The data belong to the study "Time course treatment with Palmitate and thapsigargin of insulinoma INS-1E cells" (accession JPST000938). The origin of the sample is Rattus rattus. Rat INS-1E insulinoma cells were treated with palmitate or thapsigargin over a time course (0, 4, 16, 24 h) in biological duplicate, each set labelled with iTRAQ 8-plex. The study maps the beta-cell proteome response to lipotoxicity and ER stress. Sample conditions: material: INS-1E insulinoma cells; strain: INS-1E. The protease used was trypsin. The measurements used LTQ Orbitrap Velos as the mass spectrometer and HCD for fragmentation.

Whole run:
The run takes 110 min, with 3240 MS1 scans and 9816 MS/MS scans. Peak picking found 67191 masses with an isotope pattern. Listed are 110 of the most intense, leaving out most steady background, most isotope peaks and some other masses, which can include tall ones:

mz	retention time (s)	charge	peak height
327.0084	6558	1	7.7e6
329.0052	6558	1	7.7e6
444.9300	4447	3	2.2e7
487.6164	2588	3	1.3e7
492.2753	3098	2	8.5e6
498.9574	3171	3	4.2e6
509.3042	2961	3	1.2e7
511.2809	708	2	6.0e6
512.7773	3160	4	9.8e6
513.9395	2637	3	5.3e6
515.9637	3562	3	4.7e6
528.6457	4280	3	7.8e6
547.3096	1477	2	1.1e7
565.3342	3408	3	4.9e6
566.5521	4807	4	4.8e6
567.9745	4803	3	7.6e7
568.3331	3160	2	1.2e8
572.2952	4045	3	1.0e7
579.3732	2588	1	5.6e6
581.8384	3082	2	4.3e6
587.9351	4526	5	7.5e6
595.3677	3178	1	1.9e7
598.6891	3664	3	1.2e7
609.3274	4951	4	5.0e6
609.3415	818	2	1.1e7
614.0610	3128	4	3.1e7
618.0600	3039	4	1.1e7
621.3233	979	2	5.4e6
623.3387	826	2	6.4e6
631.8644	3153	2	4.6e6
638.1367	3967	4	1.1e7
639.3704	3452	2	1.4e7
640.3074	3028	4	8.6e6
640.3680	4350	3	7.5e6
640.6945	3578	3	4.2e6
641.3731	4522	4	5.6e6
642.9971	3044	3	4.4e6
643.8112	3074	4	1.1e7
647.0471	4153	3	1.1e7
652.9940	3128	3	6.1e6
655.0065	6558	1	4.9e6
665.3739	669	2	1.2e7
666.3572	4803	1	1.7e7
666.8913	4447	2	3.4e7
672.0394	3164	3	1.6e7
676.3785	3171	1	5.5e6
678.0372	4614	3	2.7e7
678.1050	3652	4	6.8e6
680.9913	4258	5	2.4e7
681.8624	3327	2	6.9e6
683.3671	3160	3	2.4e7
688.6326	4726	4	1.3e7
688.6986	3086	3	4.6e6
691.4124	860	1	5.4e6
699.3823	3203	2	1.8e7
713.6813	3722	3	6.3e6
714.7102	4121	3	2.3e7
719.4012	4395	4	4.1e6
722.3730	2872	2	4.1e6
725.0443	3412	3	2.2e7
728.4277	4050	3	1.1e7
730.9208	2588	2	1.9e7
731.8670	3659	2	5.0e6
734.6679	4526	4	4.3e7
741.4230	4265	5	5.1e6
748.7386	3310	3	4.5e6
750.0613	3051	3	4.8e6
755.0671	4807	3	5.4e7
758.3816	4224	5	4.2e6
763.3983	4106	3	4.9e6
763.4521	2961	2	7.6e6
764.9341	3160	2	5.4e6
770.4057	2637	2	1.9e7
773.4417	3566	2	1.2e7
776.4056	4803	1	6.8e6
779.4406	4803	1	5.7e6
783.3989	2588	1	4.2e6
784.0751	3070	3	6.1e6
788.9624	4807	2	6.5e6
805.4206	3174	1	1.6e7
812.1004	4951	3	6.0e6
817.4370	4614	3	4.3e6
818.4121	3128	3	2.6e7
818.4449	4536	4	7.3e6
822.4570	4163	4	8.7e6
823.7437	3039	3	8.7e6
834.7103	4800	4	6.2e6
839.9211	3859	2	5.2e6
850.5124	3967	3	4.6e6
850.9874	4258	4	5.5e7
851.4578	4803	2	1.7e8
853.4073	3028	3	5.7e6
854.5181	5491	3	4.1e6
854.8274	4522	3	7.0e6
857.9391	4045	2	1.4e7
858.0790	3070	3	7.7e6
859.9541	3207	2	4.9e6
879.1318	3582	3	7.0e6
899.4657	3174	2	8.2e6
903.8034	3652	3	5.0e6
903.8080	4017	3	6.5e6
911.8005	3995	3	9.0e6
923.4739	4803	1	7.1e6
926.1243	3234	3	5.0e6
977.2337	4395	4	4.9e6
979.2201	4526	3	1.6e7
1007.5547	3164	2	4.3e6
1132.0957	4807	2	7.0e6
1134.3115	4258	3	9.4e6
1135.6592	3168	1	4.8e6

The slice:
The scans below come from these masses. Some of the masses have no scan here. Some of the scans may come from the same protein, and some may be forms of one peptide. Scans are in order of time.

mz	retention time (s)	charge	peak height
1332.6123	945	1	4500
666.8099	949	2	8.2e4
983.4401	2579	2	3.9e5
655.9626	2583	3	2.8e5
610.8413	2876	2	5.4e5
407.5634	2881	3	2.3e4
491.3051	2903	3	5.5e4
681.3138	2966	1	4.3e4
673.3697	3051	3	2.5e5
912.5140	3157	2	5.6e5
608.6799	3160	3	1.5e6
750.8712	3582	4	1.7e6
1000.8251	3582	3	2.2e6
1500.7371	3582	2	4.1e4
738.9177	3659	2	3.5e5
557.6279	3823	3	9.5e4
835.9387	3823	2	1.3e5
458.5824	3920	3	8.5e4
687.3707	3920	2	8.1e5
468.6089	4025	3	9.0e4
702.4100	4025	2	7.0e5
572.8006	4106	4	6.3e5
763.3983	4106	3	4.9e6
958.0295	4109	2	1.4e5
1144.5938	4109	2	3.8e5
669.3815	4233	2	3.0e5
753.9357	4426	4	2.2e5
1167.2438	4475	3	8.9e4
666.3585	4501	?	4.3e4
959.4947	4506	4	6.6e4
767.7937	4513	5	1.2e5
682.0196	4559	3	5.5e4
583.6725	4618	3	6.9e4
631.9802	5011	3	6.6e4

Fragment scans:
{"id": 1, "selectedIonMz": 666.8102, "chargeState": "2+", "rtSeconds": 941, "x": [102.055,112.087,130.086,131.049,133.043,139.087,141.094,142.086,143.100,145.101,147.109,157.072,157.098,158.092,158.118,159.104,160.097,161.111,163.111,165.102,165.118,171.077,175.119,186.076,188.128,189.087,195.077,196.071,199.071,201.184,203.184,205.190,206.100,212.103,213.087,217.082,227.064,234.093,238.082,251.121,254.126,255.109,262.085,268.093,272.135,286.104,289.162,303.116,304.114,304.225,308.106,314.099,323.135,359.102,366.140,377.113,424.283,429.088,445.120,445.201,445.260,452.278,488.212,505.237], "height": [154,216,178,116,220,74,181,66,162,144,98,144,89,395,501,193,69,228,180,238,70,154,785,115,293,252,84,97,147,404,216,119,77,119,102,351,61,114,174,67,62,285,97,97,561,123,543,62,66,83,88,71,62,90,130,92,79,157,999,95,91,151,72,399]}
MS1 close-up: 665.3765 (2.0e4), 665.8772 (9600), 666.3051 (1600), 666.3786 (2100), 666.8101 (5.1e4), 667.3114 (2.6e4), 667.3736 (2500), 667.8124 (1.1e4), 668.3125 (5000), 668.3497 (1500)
Peptide: [+304.2054]-FC[+57.0215]TDSENR 0.99
Source protein: non-specific serine/threonine protein kinase (Stk38l, A0ABK0LVI7, Rattus norvegicus)
Fragment assignments:
m/z 175.119: y1 +R
m/z 289.162: y2 +N
m/z 505.237: y4 +SE
m/z 452.278: b1 +[+304.2054]-F
m/z 158.092: y1-17
m/z 272.135: y2-17
m/z 488.212: y4-17
m/z 424.283: a1
m/z 286.104: internal-TDS-18
m/z 304.114: internal-TDS
m/z 359.102: internal-C[+57.0215]TD-18
m/z 377.113: internal-C[+57.0215]TD
m/z 102.055: E immonium
m/z 112.087: R-17 immonium
m/z 133.043: C(cam) immonium

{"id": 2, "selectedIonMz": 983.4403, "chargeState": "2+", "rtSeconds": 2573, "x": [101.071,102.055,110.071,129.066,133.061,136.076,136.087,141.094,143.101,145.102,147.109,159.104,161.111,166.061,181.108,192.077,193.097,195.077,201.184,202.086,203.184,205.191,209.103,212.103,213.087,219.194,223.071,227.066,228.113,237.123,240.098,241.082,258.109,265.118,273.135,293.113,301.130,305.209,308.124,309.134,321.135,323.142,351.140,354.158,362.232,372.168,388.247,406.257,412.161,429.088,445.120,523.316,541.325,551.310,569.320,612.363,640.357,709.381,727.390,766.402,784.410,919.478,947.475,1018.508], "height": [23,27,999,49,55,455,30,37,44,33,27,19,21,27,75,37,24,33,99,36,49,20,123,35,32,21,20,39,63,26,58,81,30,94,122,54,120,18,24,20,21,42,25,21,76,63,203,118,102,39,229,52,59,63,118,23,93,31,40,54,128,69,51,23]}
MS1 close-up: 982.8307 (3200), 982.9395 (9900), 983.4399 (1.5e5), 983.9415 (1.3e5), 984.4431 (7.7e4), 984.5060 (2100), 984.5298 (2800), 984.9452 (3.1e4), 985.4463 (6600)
Peptide: [+304.2054]-TYASGYAHYEEQEN 0.99
Source protein: Zinc finger protein 330 (Zfp330, D3ZSN4, Rattus norvegicus)
Fragment assignments:
m/z 133.061: y1 +N
m/z 406.257: b1 +[+304.2054]-T
m/z 569.320: b2 +Y
m/z 640.357: b3 +A
m/z 727.390: b4 +S
m/z 784.410: b5 +G
m/z 947.475: b6 +Y
m/z 1018.508: b7 +A
m/z 551.310: b2-18
m/z 709.381: b4-18
m/z 766.402: b5-18
m/z 541.325: a2
m/z 612.363: a3
m/z 919.478: a6
m/z 181.108: internal-AH-28
m/z 209.103: internal-AH
m/z 240.098: internal-EQ-18
m/z 258.109: internal-EQ
m/z 265.118: internal-YE-28
m/z 273.135: internal-HY-28
m/z 293.113: internal-YE
m/z 301.130: internal-HY
m/z 308.124: internal-SGY
m/z 372.168: internal-YAH
m/z 101.071: Q immonium
m/z 102.055: E immonium
m/z 110.071: H immonium
m/z 136.076: Y immonium
m/z 305.209: intact tag

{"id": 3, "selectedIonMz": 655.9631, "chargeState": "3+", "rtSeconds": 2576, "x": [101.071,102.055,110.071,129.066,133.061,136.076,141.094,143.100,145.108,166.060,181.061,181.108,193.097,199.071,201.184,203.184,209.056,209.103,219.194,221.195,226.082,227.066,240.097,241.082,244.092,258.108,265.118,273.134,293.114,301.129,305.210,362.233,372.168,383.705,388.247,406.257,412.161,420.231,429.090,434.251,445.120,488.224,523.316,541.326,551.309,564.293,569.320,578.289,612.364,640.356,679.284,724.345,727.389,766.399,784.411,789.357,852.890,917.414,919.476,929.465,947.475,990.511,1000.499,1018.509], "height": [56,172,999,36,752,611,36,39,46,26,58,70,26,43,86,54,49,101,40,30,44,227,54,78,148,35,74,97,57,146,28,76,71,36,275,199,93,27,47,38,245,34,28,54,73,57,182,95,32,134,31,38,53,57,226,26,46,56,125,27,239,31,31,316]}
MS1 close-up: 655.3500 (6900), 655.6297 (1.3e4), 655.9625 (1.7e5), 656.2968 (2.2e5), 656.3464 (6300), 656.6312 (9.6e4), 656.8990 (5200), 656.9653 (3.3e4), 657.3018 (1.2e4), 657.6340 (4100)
The same neutral mass as scan 2, at another charge and at about the same time. Shared peaks include scan 2's b1, b2, b3, b4, b5, b6, b7 and y1.
Peptide: [+304.2054]-TYASGYAHYEEQEN 0.99
Source protein: Zinc finger protein 330 (Zfp330, D3ZSN4, Rattus norvegicus)
Fragment assignments:
m/z 133.061: y1 +N
m/z 406.257: b1 +[+304.2054]-T
m/z 569.320: b2 +Y
m/z 640.356: b3 +A
m/z 727.389: b4 +S
m/z 784.411: b5 +G
m/z 947.475: b6 +Y
m/z 1018.509: b7 +A
m/z 578.289: b8^2 +H
m/z 724.345: b10^2 +YE
m/z 852.890: b12^2 +EQ
m/z 917.414: b13^2 +E
m/z 244.092: y2-18
m/z 551.309: b2-18
m/z 766.399: b5-18
m/z 929.465: b6-18
m/z 1000.499: b7-18
m/z 541.326: a2
m/z 612.364: a3
m/z 919.476: a6
m/z 990.511: a7
m/z 181.108: internal-AH-28
m/z 209.103: internal-AH
m/z 240.097: internal-EQ-18
m/z 258.108: internal-EQ
m/z 265.118: internal-YE-28
m/z 273.134: internal-HY-28
m/z 293.114: internal-YE
m/z 301.129: internal-HY
m/z 372.168: internal-YAH
m/z 101.071: Q immonium
m/z 102.055: E immonium
m/z 110.071: H immonium
m/z 136.076: Y immonium
m/z 305.210: intact tag

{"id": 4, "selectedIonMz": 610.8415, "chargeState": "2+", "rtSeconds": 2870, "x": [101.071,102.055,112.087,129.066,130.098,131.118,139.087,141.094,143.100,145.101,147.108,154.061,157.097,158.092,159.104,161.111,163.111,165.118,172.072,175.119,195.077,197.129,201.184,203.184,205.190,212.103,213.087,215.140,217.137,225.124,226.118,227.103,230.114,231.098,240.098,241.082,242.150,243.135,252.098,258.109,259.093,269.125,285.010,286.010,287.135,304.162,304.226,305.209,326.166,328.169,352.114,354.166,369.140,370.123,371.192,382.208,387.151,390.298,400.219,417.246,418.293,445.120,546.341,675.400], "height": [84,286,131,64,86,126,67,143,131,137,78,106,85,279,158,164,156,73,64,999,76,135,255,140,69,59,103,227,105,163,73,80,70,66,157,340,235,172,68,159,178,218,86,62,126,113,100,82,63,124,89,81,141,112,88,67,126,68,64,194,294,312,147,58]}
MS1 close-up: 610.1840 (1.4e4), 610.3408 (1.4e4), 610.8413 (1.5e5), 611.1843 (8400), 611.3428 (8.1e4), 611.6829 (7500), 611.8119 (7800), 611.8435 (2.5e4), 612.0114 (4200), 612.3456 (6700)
Peptide: [+304.2054]-LQEELER 0.98
Source protein: Thyroid hormone receptor interactor 11 (Trip11, A0A8I5ZKA2, Rattus norvegicus)
Fragment assignments:
m/z 175.119: y1 +R
m/z 304.162: y2 +E
m/z 417.246: y3 +L
m/z 418.293: b1 +[+304.2054]-L
m/z 675.400: b3 +QE
m/z 158.092: y1-17
m/z 287.135: y2-17
m/z 400.219: y3-17
m/z 390.298: a1
m/z 369.140: internal-QEE-18
m/z 387.151: internal-QEE
m/z 101.071: Q immonium
m/z 102.055: E immonium
m/z 112.087: R-17 immonium
m/z 305.209: intact tag

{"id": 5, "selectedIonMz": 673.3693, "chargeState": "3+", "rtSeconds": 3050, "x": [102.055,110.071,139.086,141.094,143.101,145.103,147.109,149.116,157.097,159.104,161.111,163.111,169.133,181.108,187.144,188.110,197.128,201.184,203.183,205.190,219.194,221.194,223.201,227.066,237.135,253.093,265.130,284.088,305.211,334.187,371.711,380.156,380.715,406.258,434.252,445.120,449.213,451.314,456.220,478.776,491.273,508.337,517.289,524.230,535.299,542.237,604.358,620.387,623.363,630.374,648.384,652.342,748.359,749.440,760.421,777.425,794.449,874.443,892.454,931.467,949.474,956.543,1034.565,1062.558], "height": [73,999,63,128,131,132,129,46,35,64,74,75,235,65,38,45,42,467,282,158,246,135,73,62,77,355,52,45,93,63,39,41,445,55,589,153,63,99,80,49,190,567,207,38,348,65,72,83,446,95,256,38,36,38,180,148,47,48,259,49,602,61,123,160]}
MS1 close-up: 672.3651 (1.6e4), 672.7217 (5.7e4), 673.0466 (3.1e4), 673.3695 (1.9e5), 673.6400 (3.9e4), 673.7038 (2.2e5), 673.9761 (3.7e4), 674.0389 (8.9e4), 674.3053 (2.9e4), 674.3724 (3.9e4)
Peptide: [+304.2054]-ETLEDGLPVHDGK[+304.2054] 0.99
Source protein: Heme oxygenase 2 (Hmox2, P23711, Rattus norvegicus)
Fragment assignments:
m/z 451.314: y1 +K[+304.2054]
m/z 508.337: y2 +G
m/z 623.363: y3 +D
m/z 760.421: y4 +H
m/z 380.715: y4^2
m/z 956.543: y6 +PV
m/z 478.776: y6^2
m/z 434.252: b1 +[+304.2054]-E
m/z 535.299: b2 +T
m/z 648.384: b3 +L
m/z 777.425: b4 +E
m/z 892.454: b5 +D
m/z 949.474: b6 +G
m/z 1062.558: b7 +L
m/z 371.711: y4-18^2
m/z 517.289: b2-18
m/z 630.374: b3-18
m/z 874.443: b5-18
m/z 931.467: b6-18
m/z 406.258: a1
m/z 620.387: a3
m/z 749.440: a4
m/z 1034.565: a7
m/z 169.133: internal-PV-28
m/z 197.128: internal-PV
m/z 237.135: internal-VH
m/z 253.093: internal-HD
m/z 334.187: internal-PVH
m/z 449.213: internal-PVHD
m/z 102.055: E immonium
m/z 110.071: H immonium
m/z 305.211: intact tag

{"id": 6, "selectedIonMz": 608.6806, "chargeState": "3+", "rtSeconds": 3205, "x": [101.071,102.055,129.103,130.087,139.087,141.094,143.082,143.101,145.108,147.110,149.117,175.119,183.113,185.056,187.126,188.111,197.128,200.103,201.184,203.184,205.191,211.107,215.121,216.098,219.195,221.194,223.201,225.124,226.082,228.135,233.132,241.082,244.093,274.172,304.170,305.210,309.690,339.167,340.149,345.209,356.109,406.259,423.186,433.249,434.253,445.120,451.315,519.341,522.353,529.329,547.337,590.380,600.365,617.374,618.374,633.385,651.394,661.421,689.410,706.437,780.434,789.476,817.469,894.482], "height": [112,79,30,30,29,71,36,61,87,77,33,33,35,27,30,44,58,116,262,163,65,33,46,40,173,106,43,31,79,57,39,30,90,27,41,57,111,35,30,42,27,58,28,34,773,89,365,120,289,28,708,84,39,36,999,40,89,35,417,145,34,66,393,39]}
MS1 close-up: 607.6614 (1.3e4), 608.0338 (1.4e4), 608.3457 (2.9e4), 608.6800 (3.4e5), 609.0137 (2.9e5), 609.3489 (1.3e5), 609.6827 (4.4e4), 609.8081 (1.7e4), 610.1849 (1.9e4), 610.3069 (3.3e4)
Peptide: [+304.2054]-ELAAQLNEEAK[+304.2054] 0.99
Source protein: FACT complex subunit (Supt16h, D4A4J0, Rattus norvegicus)
Fragment assignments:
m/z 451.315: y1 +K[+304.2054]
m/z 522.353: y2 +A
m/z 651.394: y3 +E
m/z 780.434: y4 +E
m/z 894.482: y5 +N
m/z 434.253: b1 +[+304.2054]-E
m/z 547.337: b2 +L
m/z 618.374: b3 +A
m/z 689.410: b4 +A
m/z 817.469: b5 +Q
m/z 633.385: y3-18
m/z 529.329: b2-18
m/z 600.365: b3-18
m/z 406.259: a1
m/z 519.341: a2
m/z 590.380: a3
m/z 661.421: a4
m/z 789.476: a5
m/z 143.082: internal-AA
m/z 200.103: internal-AQ
m/z 216.098: internal-NE-28
m/z 226.082: internal-NE-18
m/z 228.135: internal-LN
m/z 244.093: internal-NE
m/z 101.071: Q immonium
m/z 102.055: E immonium
m/z 305.210: intact tag

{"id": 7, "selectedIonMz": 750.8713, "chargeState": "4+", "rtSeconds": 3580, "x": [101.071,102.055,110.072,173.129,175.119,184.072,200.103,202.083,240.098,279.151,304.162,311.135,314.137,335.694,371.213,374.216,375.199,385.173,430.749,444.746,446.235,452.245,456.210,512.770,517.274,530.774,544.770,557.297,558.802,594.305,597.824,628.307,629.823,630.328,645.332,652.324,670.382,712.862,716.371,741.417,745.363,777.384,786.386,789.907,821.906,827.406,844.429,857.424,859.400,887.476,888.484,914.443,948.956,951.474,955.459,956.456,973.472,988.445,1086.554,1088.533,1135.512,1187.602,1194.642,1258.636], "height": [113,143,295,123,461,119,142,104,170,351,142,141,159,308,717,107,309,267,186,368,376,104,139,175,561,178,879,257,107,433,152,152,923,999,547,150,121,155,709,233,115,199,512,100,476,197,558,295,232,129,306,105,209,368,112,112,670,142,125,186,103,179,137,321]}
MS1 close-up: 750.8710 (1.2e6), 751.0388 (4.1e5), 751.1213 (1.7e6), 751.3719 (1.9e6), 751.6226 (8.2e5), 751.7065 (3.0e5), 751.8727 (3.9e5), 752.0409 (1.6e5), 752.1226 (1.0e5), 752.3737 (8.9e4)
Peptide: [+304.2054]-M[+15.9949]AEIGEHVAPSEAANSLEQAQAAAER 0.99
Source protein: Multifunctional protein CAD (Cad, A0A8I5ZMM2, Rattus norvegicus)
Fragment assignments:
m/z 175.119: y1 +R
m/z 304.162: y2 +E
m/z 375.199: y3 +A
m/z 446.235: y4 +A
m/z 517.274: y5 +A
m/z 645.332: y6 +Q
m/z 716.371: y7 +A
m/z 844.429: y8 +Q
m/z 973.472: y9 +E
m/z 1086.554: y10 +L
m/z 452.245: b1 +[+304.2054]-M[+15.9949]
m/z 652.324: b3 +AE
m/z 951.474: b6 +IGE
m/z 1088.533: b7 +H
m/z 544.770: b7^2
m/z 1187.602: b8 +V
m/z 594.305: b8^2
m/z 1258.636: b9 +A
m/z 629.823: b9^2
m/z 786.386: b12^2 +PSE
m/z 821.906: b13^2 +A
m/z 857.424: b14^2 +A
m/z 914.443: b15^2 +N
m/z 628.307: y6-17
m/z 827.406: y8-17
m/z 955.459: y9-18
m/z 887.476: b6-64
m/z 1194.642: b9-64
m/z 712.862: b11-18^2
m/z 777.384: b12-18^2
m/z 948.956: b16-18^2
m/z 184.072: internal-NS-18
m/z 200.103: internal-QA
m/z 202.083: internal-NS
m/z 314.137: internal-PSE
m/z 385.173: internal-APSE
m/z 456.210: internal-PSEAA
m/z 101.071: Q immonium
m/z 102.055: E immonium
m/z 110.072: H immonium
m/z 630.328: b9^2 iso1
m/z 956.456: y9-18 iso1

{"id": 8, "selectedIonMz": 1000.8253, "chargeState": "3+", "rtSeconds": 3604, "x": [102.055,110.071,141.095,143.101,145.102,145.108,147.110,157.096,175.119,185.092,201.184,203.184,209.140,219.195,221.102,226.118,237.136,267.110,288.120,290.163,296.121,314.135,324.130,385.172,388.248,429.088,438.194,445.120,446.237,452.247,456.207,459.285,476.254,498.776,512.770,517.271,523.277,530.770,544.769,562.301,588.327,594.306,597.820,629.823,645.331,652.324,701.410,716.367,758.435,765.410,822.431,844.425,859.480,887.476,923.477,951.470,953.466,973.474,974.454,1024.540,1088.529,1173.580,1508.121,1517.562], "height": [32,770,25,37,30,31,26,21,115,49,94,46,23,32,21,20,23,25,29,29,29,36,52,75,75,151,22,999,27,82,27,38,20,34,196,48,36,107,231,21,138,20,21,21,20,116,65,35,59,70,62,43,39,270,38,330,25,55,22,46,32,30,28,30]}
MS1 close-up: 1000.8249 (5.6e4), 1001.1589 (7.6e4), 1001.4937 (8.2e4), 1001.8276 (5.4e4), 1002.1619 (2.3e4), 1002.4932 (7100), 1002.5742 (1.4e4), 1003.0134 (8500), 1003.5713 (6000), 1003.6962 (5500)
The same neutral mass as scan 7, in a different charge state and at about the same time. Shared peaks include that scan's b9^2, y1, y4, y5, y6, y7, y8 and y9.
Peptide: [+304.2054]-M[+15.9949]AEIGEHVAPSEAANSLEQAQAAAER 0.99
Source protein: Multifunctional protein CAD (Cad, A0A8I5ZMM2, Rattus norvegicus)
Fragment assignments:
m/z 175.119: y1 +R
m/z 446.237: y4 +AAE
m/z 517.271: y5 +A
m/z 645.331: y6 +Q
m/z 716.367: y7 +A
m/z 844.425: y8 +Q
m/z 973.474: y9 +E
m/z 1173.580: y11 +SL
m/z 452.247: b1 +[+304.2054]-M[+15.9949]
m/z 523.277: b2 +A
m/z 652.324: b3 +E
m/z 765.410: b4 +I
m/z 822.431: b5 +G
m/z 951.470: b6 +E
m/z 1088.529: b7 +H
m/z 544.769: b7^2
m/z 594.306: b8^2 +V
m/z 629.823: b9^2 +A
m/z 459.285: b2-64
m/z 588.327: b3-64
m/z 701.410: b4-64
m/z 758.435: b5-64
m/z 887.476: b6-64
m/z 1024.540: b7-64
m/z 923.477: a6
m/z 288.120: internal-SEA
m/z 296.121: internal-PSE-18
m/z 314.135: internal-PSE
m/z 324.130: internal-GEH
m/z 385.172: internal-APSE
m/z 456.207: internal-PSEAA
m/z 102.055: E immonium
m/z 110.071: H immonium

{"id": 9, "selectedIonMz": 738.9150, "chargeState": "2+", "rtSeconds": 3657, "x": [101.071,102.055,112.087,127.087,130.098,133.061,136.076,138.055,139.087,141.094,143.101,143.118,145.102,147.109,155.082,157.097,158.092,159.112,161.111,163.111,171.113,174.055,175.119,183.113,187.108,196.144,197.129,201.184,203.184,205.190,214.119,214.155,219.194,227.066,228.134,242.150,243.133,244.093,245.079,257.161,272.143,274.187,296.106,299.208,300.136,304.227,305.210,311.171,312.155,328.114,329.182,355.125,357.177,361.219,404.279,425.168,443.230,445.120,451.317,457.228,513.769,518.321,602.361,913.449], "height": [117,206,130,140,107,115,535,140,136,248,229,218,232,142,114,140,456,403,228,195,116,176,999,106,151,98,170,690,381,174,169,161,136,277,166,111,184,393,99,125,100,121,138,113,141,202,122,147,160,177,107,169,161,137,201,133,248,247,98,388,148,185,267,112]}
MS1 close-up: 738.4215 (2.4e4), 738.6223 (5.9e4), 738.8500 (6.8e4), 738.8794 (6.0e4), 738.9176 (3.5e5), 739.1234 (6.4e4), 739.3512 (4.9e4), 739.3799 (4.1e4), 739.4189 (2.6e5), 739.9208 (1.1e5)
Peptide: [+304.2054]-VGGLEDQLSVR 0.99
Source protein: Cytokine receptor-like factor 1 (Crlf1, D3ZIV9, Rattus norvegicus)
Fragment assignments:
m/z 175.119: y1 +R
m/z 274.187: y2 +V
m/z 361.219: y3 +S
m/z 602.361: y5 +QL
m/z 404.279: b1 +[+304.2054]-V
m/z 518.321: b3 +GG
m/z 158.092: y1-17
m/z 257.161: y2-17
m/z 101.071: Q immonium
m/z 102.055: E immonium
m/z 112.087: R-17 immonium
m/z 305.210: intact tag

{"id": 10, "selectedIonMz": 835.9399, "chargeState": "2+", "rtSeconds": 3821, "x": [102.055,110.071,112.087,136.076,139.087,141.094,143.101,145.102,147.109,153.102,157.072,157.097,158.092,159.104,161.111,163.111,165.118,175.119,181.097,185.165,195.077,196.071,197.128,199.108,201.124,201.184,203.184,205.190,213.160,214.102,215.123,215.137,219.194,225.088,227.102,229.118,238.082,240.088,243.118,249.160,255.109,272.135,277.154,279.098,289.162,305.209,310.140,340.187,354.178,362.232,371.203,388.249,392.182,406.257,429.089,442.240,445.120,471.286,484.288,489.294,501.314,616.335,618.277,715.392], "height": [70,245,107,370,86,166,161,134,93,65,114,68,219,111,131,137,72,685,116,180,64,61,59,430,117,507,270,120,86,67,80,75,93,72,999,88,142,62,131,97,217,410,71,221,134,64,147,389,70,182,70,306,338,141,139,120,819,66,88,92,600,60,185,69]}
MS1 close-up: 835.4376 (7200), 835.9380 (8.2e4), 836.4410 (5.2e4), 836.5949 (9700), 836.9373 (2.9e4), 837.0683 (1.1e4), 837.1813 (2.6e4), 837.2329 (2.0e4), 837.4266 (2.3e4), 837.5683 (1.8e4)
Peptide: [+304.2054]-TM[+15.9949]PELYDLVNR 0.99
Source protein: Tissue alpha-L-fucosidase (Fuca1, P17164, Rattus norvegicus)
Fragment assignments:
m/z 175.119: y1 +R
m/z 289.162: y2 +N
m/z 501.314: y4 +LV
m/z 616.335: y5 +D
m/z 406.257: b1 +[+304.2054]-T
m/z 158.092: y1-17
m/z 272.135: y2-17
m/z 371.203: y3-17
m/z 484.288: y4-17
m/z 489.294: b2-64
m/z 715.392: b4-64
m/z 340.187: internal-PEL
m/z 392.182: internal-LYD
m/z 618.277: internal-PELYD
m/z 102.055: E immonium
m/z 112.087: R-17 immonium
m/z 136.076: Y immonium
m/z 305.209: intact tag

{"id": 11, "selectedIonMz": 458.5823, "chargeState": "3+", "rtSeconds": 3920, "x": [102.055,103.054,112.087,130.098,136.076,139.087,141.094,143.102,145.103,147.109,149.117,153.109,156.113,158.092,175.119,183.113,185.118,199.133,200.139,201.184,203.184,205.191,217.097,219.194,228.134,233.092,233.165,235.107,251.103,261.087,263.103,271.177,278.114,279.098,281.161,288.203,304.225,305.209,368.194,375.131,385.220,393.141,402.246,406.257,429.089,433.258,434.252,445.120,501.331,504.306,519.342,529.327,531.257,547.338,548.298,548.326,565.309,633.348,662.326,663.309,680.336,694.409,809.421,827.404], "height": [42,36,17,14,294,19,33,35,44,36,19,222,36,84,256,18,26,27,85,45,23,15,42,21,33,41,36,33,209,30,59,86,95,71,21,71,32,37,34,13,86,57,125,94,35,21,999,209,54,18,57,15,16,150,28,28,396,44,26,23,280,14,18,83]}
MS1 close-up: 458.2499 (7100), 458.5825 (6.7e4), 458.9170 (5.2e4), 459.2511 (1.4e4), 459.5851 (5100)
Peptide: [+304.2054]-ELFDYNLR 0.99
Source protein: E3 ubiquitin-protein ligase UBR4 (Ubr4, Q2TL32, Rattus norvegicus)
Fragment assignments:
m/z 175.119: y1 +R
m/z 288.203: y2 +L
m/z 402.246: y3 +N
m/z 565.309: y4 +Y
m/z 680.336: y5 +D
m/z 827.404: y6 +F
m/z 434.252: b1 +[+304.2054]-E
m/z 547.338: b2 +L
m/z 694.409: b3 +F
m/z 158.092: y1-17
m/z 271.177: y2-17
m/z 385.220: y3-17
m/z 662.326: y5-18
m/z 663.309: y5-17
m/z 529.327: b2-18
m/z 406.257: a1
m/z 519.342: a2
m/z 200.139: internal-NL-28
m/z 228.134: internal-NL
m/z 235.107: internal-FD-28
m/z 251.103: internal-DY-28
m/z 263.103: internal-FD
m/z 278.114: internal-YN
m/z 279.098: internal-DY
m/z 393.141: internal-DYN
m/z 102.055: E immonium
m/z 112.087: R-17 immonium
m/z 136.076: Y immonium
m/z 305.209: intact tag

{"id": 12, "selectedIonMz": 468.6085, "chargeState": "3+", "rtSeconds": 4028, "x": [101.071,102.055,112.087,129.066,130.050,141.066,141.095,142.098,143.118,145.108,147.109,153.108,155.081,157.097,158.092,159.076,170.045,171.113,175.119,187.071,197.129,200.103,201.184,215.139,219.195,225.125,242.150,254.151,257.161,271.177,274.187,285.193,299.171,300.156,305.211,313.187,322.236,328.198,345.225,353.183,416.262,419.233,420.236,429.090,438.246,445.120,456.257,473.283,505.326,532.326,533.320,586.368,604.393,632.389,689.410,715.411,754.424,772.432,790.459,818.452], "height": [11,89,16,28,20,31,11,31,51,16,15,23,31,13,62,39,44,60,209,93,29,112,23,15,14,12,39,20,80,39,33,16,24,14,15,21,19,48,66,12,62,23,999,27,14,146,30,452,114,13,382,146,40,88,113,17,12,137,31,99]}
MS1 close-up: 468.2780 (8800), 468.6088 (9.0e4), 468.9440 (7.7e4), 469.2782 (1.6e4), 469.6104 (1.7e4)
Peptide: [+304.2054]-DLVGELGAAVR 0.99
Source protein: Tissue alpha-L-fucosidase (Fuca1, P17164, Rattus norvegicus)
Fragment assignments:
m/z 175.119: y1 +R
m/z 274.187: y2 +V
m/z 345.225: y3 +A
m/z 416.262: y4 +A
m/z 473.283: y5 +G
m/z 586.368: y6 +L
m/z 715.411: y7 +E
m/z 772.432: y8 +G
m/z 420.236: b1 +[+304.2054]-D
m/z 533.320: b2 +L
m/z 632.389: b3 +V
m/z 689.410: b4 +G
m/z 818.452: b5 +E
m/z 158.092: y1-17
m/z 257.161: y2-17
m/z 328.198: y3-17
m/z 456.257: y5-17
m/z 754.424: y8-18
m/z 505.326: a2
m/z 604.393: a3
m/z 790.459: a5
m/z 101.071: internal-GA-28
m/z 129.066: internal-GA
m/z 143.118: internal-LG-28
m/z 157.097: internal-VG
m/z 159.076: internal-GE-28
m/z 171.113: internal-LG
m/z 187.071: internal-GE
m/z 200.103: internal-GAA
m/z 242.150: internal-LGA
m/z 299.171: internal-GAAV
m/z 300.156: internal-GEL
m/z 313.187: internal-LGAA
m/z 102.055: E immonium
m/z 112.087: R-17 immonium
m/z 305.211: intact tag

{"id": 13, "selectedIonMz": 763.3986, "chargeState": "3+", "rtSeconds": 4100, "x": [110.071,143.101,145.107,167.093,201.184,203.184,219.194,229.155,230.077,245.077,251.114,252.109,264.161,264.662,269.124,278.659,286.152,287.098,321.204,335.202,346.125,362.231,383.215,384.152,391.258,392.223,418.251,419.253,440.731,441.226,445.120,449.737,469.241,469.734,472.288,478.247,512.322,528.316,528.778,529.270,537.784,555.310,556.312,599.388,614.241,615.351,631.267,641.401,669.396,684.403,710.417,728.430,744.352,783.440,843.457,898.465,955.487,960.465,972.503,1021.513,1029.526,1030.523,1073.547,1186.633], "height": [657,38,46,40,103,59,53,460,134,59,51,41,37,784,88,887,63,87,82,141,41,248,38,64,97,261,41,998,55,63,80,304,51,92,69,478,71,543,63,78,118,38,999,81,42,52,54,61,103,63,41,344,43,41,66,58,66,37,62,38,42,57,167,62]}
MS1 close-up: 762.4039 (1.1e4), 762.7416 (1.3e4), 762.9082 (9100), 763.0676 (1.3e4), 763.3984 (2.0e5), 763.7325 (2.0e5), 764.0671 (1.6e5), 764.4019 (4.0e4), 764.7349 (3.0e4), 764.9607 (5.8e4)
Peptide: [+304.2054]-GGHINDGFLTEDERLTPL 0.99
Source protein: Collectrin (Cltrn, Q9ESG3, Rattus norvegicus)
Fragment assignments:
m/z 229.155: y2 +PL
m/z 599.388: y5 +RLT
m/z 728.430: y6 +E
m/z 843.457: y7 +D
m/z 972.503: y8 +E
m/z 1073.547: y9 +T
m/z 1186.633: y10 +L
m/z 362.231: b1 +[+304.2054]-G
m/z 419.253: b2 +G
m/z 556.312: b3 +H
m/z 278.659: b3^2
m/z 669.396: b4 +I
m/z 335.202: b4^2
m/z 783.440: b5 +N
m/z 392.223: b5^2
m/z 898.465: b6 +D
m/z 449.737: b6^2
m/z 955.487: b7 +G
m/z 478.247: b7^2
m/z 1030.523: b16^2
m/z 710.417: y6-18
m/z 383.215: b5-18^2
m/z 440.731: b6-18^2
m/z 441.226: b6-17^2
m/z 469.241: b7-18^2
m/z 469.734: b7-17^2
m/z 1021.513: b16-18^2
m/z 391.258: a2
m/z 528.316: a3
m/z 641.401: a4
m/z 230.077: internal-ND
m/z 245.077: internal-ED
m/z 286.152: internal-ER
m/z 287.098: internal-NDG
m/z 346.125: internal-TED
m/z 110.071: H immonium

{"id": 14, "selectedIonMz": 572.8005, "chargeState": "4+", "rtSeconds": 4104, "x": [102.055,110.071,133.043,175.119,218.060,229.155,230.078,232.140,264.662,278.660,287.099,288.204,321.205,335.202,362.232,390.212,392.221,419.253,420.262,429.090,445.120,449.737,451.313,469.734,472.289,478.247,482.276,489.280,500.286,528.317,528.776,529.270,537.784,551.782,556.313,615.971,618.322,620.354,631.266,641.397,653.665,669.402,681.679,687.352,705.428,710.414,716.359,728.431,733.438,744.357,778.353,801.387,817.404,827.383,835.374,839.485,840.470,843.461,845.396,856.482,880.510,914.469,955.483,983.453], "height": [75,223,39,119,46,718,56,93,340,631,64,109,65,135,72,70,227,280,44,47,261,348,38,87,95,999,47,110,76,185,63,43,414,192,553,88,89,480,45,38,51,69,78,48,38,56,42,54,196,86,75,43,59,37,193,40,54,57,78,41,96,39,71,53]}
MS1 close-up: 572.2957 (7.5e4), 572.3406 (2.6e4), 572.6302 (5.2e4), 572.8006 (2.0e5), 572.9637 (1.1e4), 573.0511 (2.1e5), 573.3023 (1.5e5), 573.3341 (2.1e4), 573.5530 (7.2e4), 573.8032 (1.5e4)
Same neutral mass as scan 13, in a different charge state and at about the same time. Shared peaks include scan 13's b4^2, b5^2, b6^2, b7, b7^2, y2, y6 and y7.
Peptide: [+304.2054]-GGHINDGFLTEDERLTPL 0.99
Source protein: Collectrin (Cltrn, Q9ESG3, Rattus norvegicus)
Fragment assignments:
m/z 229.155: y2 +PL
m/z 728.431: y6
m/z 843.461: y7 +D
m/z 362.232: b1 +[+304.2054]-G
m/z 419.253: b2 +G
m/z 556.313: b3 +H
m/z 278.660: b3^2
m/z 669.402: b4 +I
m/z 335.202: b4^2
m/z 392.221: b5^2 +N
m/z 449.737: b6^2 +D
m/z 955.483: b7 +G
m/z 478.247: b7^2
m/z 551.782: b8^2 +F
m/z 845.396: b13^2
m/z 615.971: b14^3 +R
m/z 653.665: b15^3 +L
m/z 687.352: b16^3 +T
m/z 710.414: y6-18
m/z 801.387: y14-18^2
m/z 469.734: b7-17^2
m/z 528.317: a3
m/z 641.397: a4
m/z 230.078: internal-ND
m/z 287.099: internal-NDG
m/z 500.286: internal-ERLT
m/z 102.055: E immonium
m/z 110.071: H immonium
m/z 420.262: b2 iso1

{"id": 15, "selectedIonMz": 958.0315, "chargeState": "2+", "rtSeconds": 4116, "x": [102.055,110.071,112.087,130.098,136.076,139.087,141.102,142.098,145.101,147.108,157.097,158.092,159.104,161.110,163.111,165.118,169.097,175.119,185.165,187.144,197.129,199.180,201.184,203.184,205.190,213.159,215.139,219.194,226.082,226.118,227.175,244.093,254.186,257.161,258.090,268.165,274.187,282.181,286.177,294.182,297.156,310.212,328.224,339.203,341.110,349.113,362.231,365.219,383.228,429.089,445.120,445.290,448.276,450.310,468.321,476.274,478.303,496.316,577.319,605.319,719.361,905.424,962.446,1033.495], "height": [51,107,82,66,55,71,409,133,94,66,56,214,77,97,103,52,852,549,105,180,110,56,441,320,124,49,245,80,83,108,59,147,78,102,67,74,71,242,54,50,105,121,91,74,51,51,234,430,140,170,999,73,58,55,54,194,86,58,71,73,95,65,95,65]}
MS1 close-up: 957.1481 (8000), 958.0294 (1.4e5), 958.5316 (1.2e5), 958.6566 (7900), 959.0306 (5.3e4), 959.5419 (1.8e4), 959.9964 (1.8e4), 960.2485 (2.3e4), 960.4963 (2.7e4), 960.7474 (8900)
Peptide: [+304.2054]-GNENAN[+0.9840]GAPAITLLVR 0.80
Source protein: FACT complex subunit (Supt16h, D4A4J0, Rattus norvegicus), if the peptide is right
Fragment assignments:
m/z 175.119: y1 +R
m/z 274.187: y2 +V
m/z 362.231: b1 +[+304.2054]-G
m/z 476.274: b2 +N
m/z 605.319: b3 +E
m/z 719.361: b4 +N
m/z 905.424: b6 +AN[+0.9840]
m/z 962.446: b7 +G
m/z 158.092: y1-17
m/z 257.161: y2-17
m/z 577.319: a3
m/z 226.118: internal-GAP
m/z 244.093: internal-AN[+0.9840]G
m/z 268.165: internal-AIT-18
m/z 282.181: internal-PAI
m/z 286.177: internal-AIT
m/z 297.156: internal-GAPA
m/z 310.212: internal-ITL-18
m/z 328.224: internal-ITL
m/z 383.228: internal-PAIT
m/z 496.316: internal-PAITL
m/z 102.055: E immonium
m/z 112.087: R-17 immonium

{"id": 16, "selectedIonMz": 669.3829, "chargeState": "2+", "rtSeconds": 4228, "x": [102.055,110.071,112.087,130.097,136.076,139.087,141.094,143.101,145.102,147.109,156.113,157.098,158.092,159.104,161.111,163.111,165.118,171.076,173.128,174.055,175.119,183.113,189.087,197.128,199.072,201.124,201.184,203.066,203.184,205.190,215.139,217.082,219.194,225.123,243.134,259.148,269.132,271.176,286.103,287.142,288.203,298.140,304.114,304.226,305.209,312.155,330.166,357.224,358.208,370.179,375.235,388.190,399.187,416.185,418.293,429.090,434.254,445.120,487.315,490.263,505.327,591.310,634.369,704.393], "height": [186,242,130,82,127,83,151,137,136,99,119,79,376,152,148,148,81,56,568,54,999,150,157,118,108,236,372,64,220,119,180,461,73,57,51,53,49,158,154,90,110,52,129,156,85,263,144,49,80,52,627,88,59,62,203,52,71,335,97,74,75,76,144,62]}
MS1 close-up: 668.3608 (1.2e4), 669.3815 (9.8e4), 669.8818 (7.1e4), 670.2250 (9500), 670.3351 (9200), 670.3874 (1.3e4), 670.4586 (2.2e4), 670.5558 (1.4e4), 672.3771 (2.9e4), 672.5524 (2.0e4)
Peptide: [+304.2054]-LSELTDSLR 0.99
Source protein: DOP1 leucine zipper like protein A (Dop1a, D4A0Y2, Rattus norvegicus)
Fragment assignments:
m/z 175.119: y1 +R
m/z 288.203: y2 +L
m/z 375.235: y3 +S
m/z 490.263: y4 +D
m/z 591.310: y5 +T
m/z 704.393: y6 +L
m/z 418.293: b1 +[+304.2054]-L
m/z 505.327: b2 +S
m/z 634.369: b3 +E
m/z 158.092: y1-17
m/z 271.176: y2-17
m/z 357.224: y3-18
m/z 358.208: y3-17
m/z 487.315: b2-18
m/z 286.103: internal-TDS-18
m/z 304.114: internal-TDS
m/z 312.155: internal-SEL-18
m/z 330.166: internal-SEL
m/z 102.055: E immonium
m/z 112.087: R-17 immonium
m/z 305.209: intact tag

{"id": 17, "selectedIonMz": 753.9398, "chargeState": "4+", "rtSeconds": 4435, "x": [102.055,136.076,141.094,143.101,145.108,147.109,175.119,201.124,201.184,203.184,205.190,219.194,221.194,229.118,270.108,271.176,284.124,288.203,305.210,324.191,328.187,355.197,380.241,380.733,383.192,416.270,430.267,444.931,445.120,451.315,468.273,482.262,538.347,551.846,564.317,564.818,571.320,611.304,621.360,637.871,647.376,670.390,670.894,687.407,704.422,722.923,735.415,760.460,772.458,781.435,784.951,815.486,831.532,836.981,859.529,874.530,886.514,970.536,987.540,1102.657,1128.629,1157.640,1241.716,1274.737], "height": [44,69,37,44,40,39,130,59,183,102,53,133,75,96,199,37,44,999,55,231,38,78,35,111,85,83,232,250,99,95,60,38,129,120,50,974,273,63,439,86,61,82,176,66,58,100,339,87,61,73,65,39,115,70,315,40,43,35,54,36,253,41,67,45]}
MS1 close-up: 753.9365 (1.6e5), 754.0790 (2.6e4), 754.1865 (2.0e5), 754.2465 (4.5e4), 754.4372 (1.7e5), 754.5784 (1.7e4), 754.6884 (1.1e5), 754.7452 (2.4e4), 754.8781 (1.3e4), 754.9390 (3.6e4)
Peptide: [+304.2054]-ARDIVPGDIVEVAVGDK[+304.2054]VPADLR 0.50; else [+304.2054]-ARDIVPGDIVEVAVGDK[+304.2054]VPADIR 0.50
The sequence fits with Ile and with Leu.
Source protein: Sarcoplasmic/endoplasmic reticulum calcium ATPase 3 (Atp2a3, P18596, Rattus norvegicus) (or a close relative)
Fragment assignments (top candidate):
m/z 175.119: y1 +R
m/z 288.203: y2 +L
m/z 571.320: y5 +PAD
m/z 670.390: y6 +V
m/z 551.846: y7^2 +K[+304.2054]
m/z 1274.737: y9 +GD
m/z 637.871: y9^2
m/z 687.407: y10^2 +V
m/z 722.923: y11^2 +A
m/z 772.458: y12^2 +V
m/z 836.981: y13^2 +E
m/z 886.514: y14^2 +V
m/z 647.376: b3 +[+304.2054]-ARD
m/z 324.191: b3^2
m/z 760.460: b4 +I
m/z 380.733: b4^2
m/z 859.529: b5 +V
m/z 430.267: b5^2
m/z 1128.629: b8 +PGD
m/z 564.818: b8^2
m/z 1241.716: b9 +I
m/z 621.360: b9^2
m/z 670.894: b10^2 +V
m/z 735.415: b11^2 +E
m/z 784.951: b12^2 +V
m/z 271.176: y2-17
m/z 831.532: a5
m/z 201.124: internal-DI-28
m/z 229.118: internal-DI
m/z 270.108: internal-PGD
m/z 284.124: internal-PAD
m/z 328.187: internal-DIV
m/z 383.192: internal-PGDI
m/z 482.262: internal-PGDIV
m/z 611.304: internal-PGDIVE
m/z 704.422: internal-VGDK[+304.2054]
m/z 102.055: E immonium
m/z 305.210: intact tag

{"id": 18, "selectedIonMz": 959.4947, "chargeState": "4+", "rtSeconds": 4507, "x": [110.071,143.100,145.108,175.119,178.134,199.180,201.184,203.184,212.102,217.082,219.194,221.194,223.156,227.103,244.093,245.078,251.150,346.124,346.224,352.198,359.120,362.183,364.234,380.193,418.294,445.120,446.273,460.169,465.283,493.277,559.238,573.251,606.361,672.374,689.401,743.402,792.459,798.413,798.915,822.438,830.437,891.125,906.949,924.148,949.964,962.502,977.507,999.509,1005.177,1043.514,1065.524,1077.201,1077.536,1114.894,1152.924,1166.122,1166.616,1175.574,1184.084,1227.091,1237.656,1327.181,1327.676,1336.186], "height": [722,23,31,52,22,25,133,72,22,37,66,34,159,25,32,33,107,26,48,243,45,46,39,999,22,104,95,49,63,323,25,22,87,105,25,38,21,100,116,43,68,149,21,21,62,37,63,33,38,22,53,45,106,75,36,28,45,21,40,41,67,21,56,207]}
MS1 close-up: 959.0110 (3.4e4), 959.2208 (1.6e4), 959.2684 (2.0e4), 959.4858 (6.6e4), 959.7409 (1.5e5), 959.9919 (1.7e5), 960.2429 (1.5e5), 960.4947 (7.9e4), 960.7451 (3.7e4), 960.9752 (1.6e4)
Peptide: [+42.0106]-SLHILTDENVPNEK[+304.2054]SSESRDFLFSAPELTGR 0.99
Source protein: Transforming, acidic coiled-coil containing protein 3, isoform CRA_a (Tacc3, A6IK54, Rattus norvegicus)
Fragment assignments:
m/z 175.119: y1 +R
m/z 446.273: y4 +LTG
m/z 672.374: y6 +PE
m/z 743.402: y7 +A
m/z 830.437: y8 +S
m/z 977.507: y9 +F
m/z 1237.656: y11 +FL
m/z 798.413: y14^2 +SRD
m/z 949.964: y17^2 +SSE
m/z 1166.122: y18^2 +K[+304.2054]
m/z 1336.186: y21^2 +PNE
m/z 891.125: y21^3
m/z 924.148: y22^3 +V
m/z 1005.177: y24^3 +EN
m/z 1043.514: y25^3 +D
m/z 1077.201: y26^3 +T
m/z 1114.894: y27^3 +L
m/z 380.193: b3 +[+42.0106]-SLH
m/z 493.277: b4 +I
m/z 606.361: b5 +L
m/z 822.438: b7 +TD
m/z 1065.524: b9 +EN
m/z 1327.181: y21-18^2
m/z 1327.676: y21-17^2
m/z 362.183: b3-18
m/z 689.401: b6-18
m/z 352.198: a3
m/z 465.283: a4
m/z 212.102: internal-PN
m/z 217.082: internal-TD
m/z 223.156: internal-LH-28
m/z 227.103: internal-PE
m/z 244.093: internal-EN
m/z 245.078: internal-DE
m/z 251.150: internal-LH
m/z 346.124: internal-TDE
m/z 359.120: internal-DEN
m/z 364.234: internal-LHI
m/z 460.169: internal-TDEN
m/z 110.071: H immonium
m/z 798.915: y14^2 iso1
m/z 1077.536: y26^3 iso1
m/z 1166.616: y18^2 iso1

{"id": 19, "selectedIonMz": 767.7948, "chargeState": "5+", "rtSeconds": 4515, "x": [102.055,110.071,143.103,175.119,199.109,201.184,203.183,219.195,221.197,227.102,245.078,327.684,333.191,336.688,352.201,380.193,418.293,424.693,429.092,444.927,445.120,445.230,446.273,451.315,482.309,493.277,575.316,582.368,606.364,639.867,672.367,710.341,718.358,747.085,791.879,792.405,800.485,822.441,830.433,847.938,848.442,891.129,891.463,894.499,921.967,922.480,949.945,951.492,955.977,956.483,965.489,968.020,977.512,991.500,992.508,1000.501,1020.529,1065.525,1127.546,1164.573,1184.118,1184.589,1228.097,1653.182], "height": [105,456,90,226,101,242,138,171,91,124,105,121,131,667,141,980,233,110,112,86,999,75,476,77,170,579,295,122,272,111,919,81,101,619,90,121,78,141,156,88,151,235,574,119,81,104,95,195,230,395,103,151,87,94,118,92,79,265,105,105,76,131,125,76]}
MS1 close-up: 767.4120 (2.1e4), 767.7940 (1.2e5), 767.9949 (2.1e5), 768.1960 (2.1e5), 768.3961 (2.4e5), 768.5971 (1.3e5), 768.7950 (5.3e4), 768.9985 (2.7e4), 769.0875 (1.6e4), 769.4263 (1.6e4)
Same neutral mass as scan 18, in a different charge state and at about the same time. Shared peaks include that scan's b7, b9, y1, y4, y6, y8, y9 and y21^3.
Peptide: [+42.0106]-SLHILTDENVPNEK[+304.2054]SSESRDFLFSAPELTGR 0.99
Source protein: Transforming, acidic coiled-coil containing protein 3, isoform CRA_a (Tacc3, A6IK54, Rattus norvegicus)
Fragment assignments:
m/z 175.119: y1 +R
m/z 333.191: y3 +TG
m/z 446.273: y4 +L
m/z 575.316: y5 +E
m/z 672.367: y6 +P
m/z 336.688: y6^2
m/z 830.433: y8 +SA
m/z 977.512: y9 +F
m/z 891.129: y21^3
m/z 380.193: b3 +[+42.0106]-SLH
m/z 493.277: b4 +I
m/z 606.364: b5 +L
m/z 822.441: b7 +TD
m/z 951.492: b8 +E
m/z 1065.525: b9 +N
m/z 1164.573: b10 +V
m/z 327.684: y6-18^2
m/z 102.055: a1
m/z 352.201: a3
m/z 199.109: internal-PE-28
m/z 227.102: internal-PE
m/z 245.078: internal-DE
m/z 110.071: H immonium
m/z 891.463: y21^3 iso1

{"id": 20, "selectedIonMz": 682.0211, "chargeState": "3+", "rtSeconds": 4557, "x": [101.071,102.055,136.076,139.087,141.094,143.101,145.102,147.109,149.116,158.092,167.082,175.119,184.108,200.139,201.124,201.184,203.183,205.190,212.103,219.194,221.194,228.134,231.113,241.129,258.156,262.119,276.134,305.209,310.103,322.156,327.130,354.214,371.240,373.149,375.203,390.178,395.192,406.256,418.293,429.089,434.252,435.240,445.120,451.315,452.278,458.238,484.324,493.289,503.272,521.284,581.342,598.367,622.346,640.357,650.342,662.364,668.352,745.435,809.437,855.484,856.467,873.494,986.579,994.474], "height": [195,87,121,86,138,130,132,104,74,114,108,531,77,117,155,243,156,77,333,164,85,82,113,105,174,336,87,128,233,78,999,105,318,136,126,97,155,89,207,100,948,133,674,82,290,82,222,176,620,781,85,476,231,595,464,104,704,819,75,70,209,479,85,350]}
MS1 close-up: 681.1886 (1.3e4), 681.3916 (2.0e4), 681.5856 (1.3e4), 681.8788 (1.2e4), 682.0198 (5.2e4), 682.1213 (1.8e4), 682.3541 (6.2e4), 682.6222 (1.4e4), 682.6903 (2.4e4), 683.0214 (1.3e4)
Peptide: [+304.2054]-ESFPNDLQFNILM[+15.9949]R 0.99
Source protein: CLIP-associating protein 2 (Clasp2, Q99JD4, Rattus norvegicus)
Fragment assignments:
m/z 175.119: y1 +R
m/z 322.156: y2 +M[+15.9949]
m/z 435.240: y3 +L
m/z 662.364: y5 +NI
m/z 809.437: y6 +F
m/z 434.252: b1 +[+304.2054]-E
m/z 521.284: b2 +S
m/z 668.352: b3 +F
m/z 994.474: b6 +PND
m/z 158.092: y1-17
m/z 258.156: y2-64
m/z 371.240: y3-64
m/z 484.324: y4-64
m/z 598.367: y5-64
m/z 745.435: y6-64
m/z 873.494: y7-64
m/z 986.579: y8-64
m/z 503.272: b2-18
m/z 650.342: b3-18
m/z 406.256: a1
m/z 493.289: a2
m/z 640.357: a3
m/z 327.130: internal-PND
m/z 375.203: internal-FNI
m/z 390.178: internal-QFN
m/z 101.071: Q immonium
m/z 102.055: E immonium
m/z 305.209: intact tag

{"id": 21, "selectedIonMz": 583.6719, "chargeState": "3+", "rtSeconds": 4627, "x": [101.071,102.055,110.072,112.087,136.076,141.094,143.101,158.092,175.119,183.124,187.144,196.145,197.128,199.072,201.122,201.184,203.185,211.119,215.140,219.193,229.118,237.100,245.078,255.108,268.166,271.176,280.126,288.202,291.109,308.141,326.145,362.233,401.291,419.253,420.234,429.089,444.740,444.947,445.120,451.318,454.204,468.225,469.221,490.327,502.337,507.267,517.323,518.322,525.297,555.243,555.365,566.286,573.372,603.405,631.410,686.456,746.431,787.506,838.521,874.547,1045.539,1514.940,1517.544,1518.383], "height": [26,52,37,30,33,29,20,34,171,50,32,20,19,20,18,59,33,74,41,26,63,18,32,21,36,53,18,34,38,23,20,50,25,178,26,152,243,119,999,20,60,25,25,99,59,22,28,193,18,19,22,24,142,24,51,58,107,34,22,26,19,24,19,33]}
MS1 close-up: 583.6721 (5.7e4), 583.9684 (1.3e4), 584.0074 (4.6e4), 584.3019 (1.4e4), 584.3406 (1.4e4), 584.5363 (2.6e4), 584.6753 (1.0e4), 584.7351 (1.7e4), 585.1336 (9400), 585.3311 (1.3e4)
Peptide: [+304.2054]-GGVLDESTIATILR 0.99
Source protein: Serine/threonine-protein kinase OSR1 (Oxsr1, A0A8I5ZNK2, Rattus norvegicus)
Fragment assignments:
m/z 175.119: y1 +R
m/z 288.202: y2 +L
m/z 401.291: y3 +I
m/z 502.337: y4 +T
m/z 573.372: y5 +A
m/z 686.456: y6 +I
m/z 787.506: y7 +T
m/z 874.547: y8 +S
m/z 362.233: b1 +[+304.2054]-G
m/z 419.253: b2 +G
m/z 518.322: b3 +V
m/z 631.410: b4 +L
m/z 746.431: b5 +D
m/z 158.092: y1-17
m/z 271.176: y2-17
m/z 555.365: y5-18
m/z 1045.539: b8-18
m/z 490.327: a3
m/z 603.405: a4
m/z 102.055: E immonium
m/z 112.087: R-17 immonium

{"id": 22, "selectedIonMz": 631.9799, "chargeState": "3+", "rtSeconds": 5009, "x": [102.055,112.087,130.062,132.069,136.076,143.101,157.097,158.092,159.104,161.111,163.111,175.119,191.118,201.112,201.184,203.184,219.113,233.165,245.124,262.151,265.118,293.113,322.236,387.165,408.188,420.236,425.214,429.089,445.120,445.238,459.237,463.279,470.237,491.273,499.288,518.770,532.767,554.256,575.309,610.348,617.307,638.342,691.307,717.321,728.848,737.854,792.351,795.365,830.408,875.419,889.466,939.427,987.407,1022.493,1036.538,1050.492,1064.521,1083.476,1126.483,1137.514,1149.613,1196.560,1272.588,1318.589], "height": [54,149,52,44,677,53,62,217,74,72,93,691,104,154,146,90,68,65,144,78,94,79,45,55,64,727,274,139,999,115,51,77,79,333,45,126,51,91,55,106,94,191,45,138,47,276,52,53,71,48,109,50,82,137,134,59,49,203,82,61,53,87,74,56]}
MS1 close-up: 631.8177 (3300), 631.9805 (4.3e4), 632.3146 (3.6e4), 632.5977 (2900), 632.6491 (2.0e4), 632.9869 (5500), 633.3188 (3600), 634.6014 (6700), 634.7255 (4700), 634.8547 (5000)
Peptide: not identified

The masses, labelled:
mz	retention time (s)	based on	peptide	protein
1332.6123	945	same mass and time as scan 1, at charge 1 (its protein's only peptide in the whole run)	[+304.2054]-FC[+57.0215]TDSENR	Stk38l (rests on one peptide)
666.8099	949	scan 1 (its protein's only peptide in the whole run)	[+304.2054]-FC[+57.0215]TDSENR	Stk38l (rests on one peptide)
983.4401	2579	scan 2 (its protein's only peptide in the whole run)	[+304.2054]-TYASGYAHYEEQEN	Zfp330 (rests on one peptide)
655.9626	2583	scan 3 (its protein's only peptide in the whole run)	[+304.2054]-TYASGYAHYEEQEN	Zfp330 (rests on one peptide)
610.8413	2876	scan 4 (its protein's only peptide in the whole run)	[+304.2054]-LQEELER	Trip11 (rests on one peptide)
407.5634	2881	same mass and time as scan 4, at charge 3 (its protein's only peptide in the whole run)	[+304.2054]-LQEELER	Trip11 (rests on one peptide)
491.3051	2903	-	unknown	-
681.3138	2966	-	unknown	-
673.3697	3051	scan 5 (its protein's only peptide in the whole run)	[+304.2054]-ETLEDGLPVHDGK[+304.2054]	Hmox2 (rests on one peptide)
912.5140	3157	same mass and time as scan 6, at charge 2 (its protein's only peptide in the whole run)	[+304.2054]-ELAAQLNEEAK[+304.2054]	Supt16h (rests on one peptide)
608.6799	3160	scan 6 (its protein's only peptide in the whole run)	[+304.2054]-ELAAQLNEEAK[+304.2054]	Supt16h (rests on one peptide)
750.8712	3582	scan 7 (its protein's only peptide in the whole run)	[+304.2054]-M[+15.9949]AEIGEHVAPSEAANSLEQAQAAAER	Cad (rests on one peptide)
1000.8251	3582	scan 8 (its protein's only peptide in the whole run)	[+304.2054]-M[+15.9949]AEIGEHVAPSEAANSLEQAQAAAER	Cad (rests on one peptide)
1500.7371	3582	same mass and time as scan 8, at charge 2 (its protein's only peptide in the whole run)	[+304.2054]-M[+15.9949]AEIGEHVAPSEAANSLEQAQAAAER	Cad (rests on one peptide)
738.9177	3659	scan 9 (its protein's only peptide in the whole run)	[+304.2054]-VGGLEDQLSVR	Crlf1 (rests on one peptide)
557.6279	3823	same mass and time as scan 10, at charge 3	[+304.2054]-TM[+15.9949]PELYDLVNR	Fuca1
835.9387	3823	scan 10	[+304.2054]-TM[+15.9949]PELYDLVNR	Fuca1
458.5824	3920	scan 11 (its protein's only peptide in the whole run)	[+304.2054]-ELFDYNLR	Ubr4 (rests on one peptide)
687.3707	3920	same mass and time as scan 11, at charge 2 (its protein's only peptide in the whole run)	[+304.2054]-ELFDYNLR	Ubr4 (rests on one peptide)
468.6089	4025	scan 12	[+304.2054]-DLVGELGAAVR	Fuca1
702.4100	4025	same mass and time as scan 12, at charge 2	[+304.2054]-DLVGELGAAVR	Fuca1
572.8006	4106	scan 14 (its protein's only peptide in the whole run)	[+304.2054]-GGHINDGFLTEDERLTPL	Cltrn (rests on one peptide)
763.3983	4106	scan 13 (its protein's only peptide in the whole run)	[+304.2054]-GGHINDGFLTEDERLTPL	Cltrn (rests on one peptide)
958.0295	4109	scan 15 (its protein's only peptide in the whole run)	[+304.2054]-GNENAN[+0.9840]GAPAITLLVR (uncertain)	Supt16h, if the peptide is right (rests on one peptide)
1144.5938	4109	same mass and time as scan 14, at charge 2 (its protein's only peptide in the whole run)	[+304.2054]-GGHINDGFLTEDERLTPL	Cltrn (rests on one peptide)
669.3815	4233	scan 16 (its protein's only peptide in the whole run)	[+304.2054]-LSELTDSLR	Dop1a (rests on one peptide)
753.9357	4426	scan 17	[+304.2054]-ARDIVPGDIVEVAVGDK[+304.2054]VPADLR (I or L uncertain)	Atp2a3 (or a close relative)
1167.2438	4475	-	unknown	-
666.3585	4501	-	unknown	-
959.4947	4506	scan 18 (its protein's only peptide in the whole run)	[+42.0106]-SLHILTDENVPNEK[+304.2054]SSESRDFLFSAPELTGR	Tacc3 (rests on one peptide)
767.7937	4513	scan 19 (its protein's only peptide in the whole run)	[+42.0106]-SLHILTDENVPNEK[+304.2054]SSESRDFLFSAPELTGR	Tacc3 (rests on one peptide)
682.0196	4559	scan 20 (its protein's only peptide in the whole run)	[+304.2054]-ESFPNDLQFNILM[+15.9949]R	Clasp2 (rests on one peptide)
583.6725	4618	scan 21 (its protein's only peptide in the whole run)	[+304.2054]-GGVLDESTIATILR	Oxsr1 (rests on one peptide)
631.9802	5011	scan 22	unknown	-

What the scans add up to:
- Scans 10 and 12: 2 peptides of Tissue alpha-L-fucosidase (Fuca1, P17164, Rattus norvegicus). These scans cover residues 159-169 and 207-217 of its 462 residues.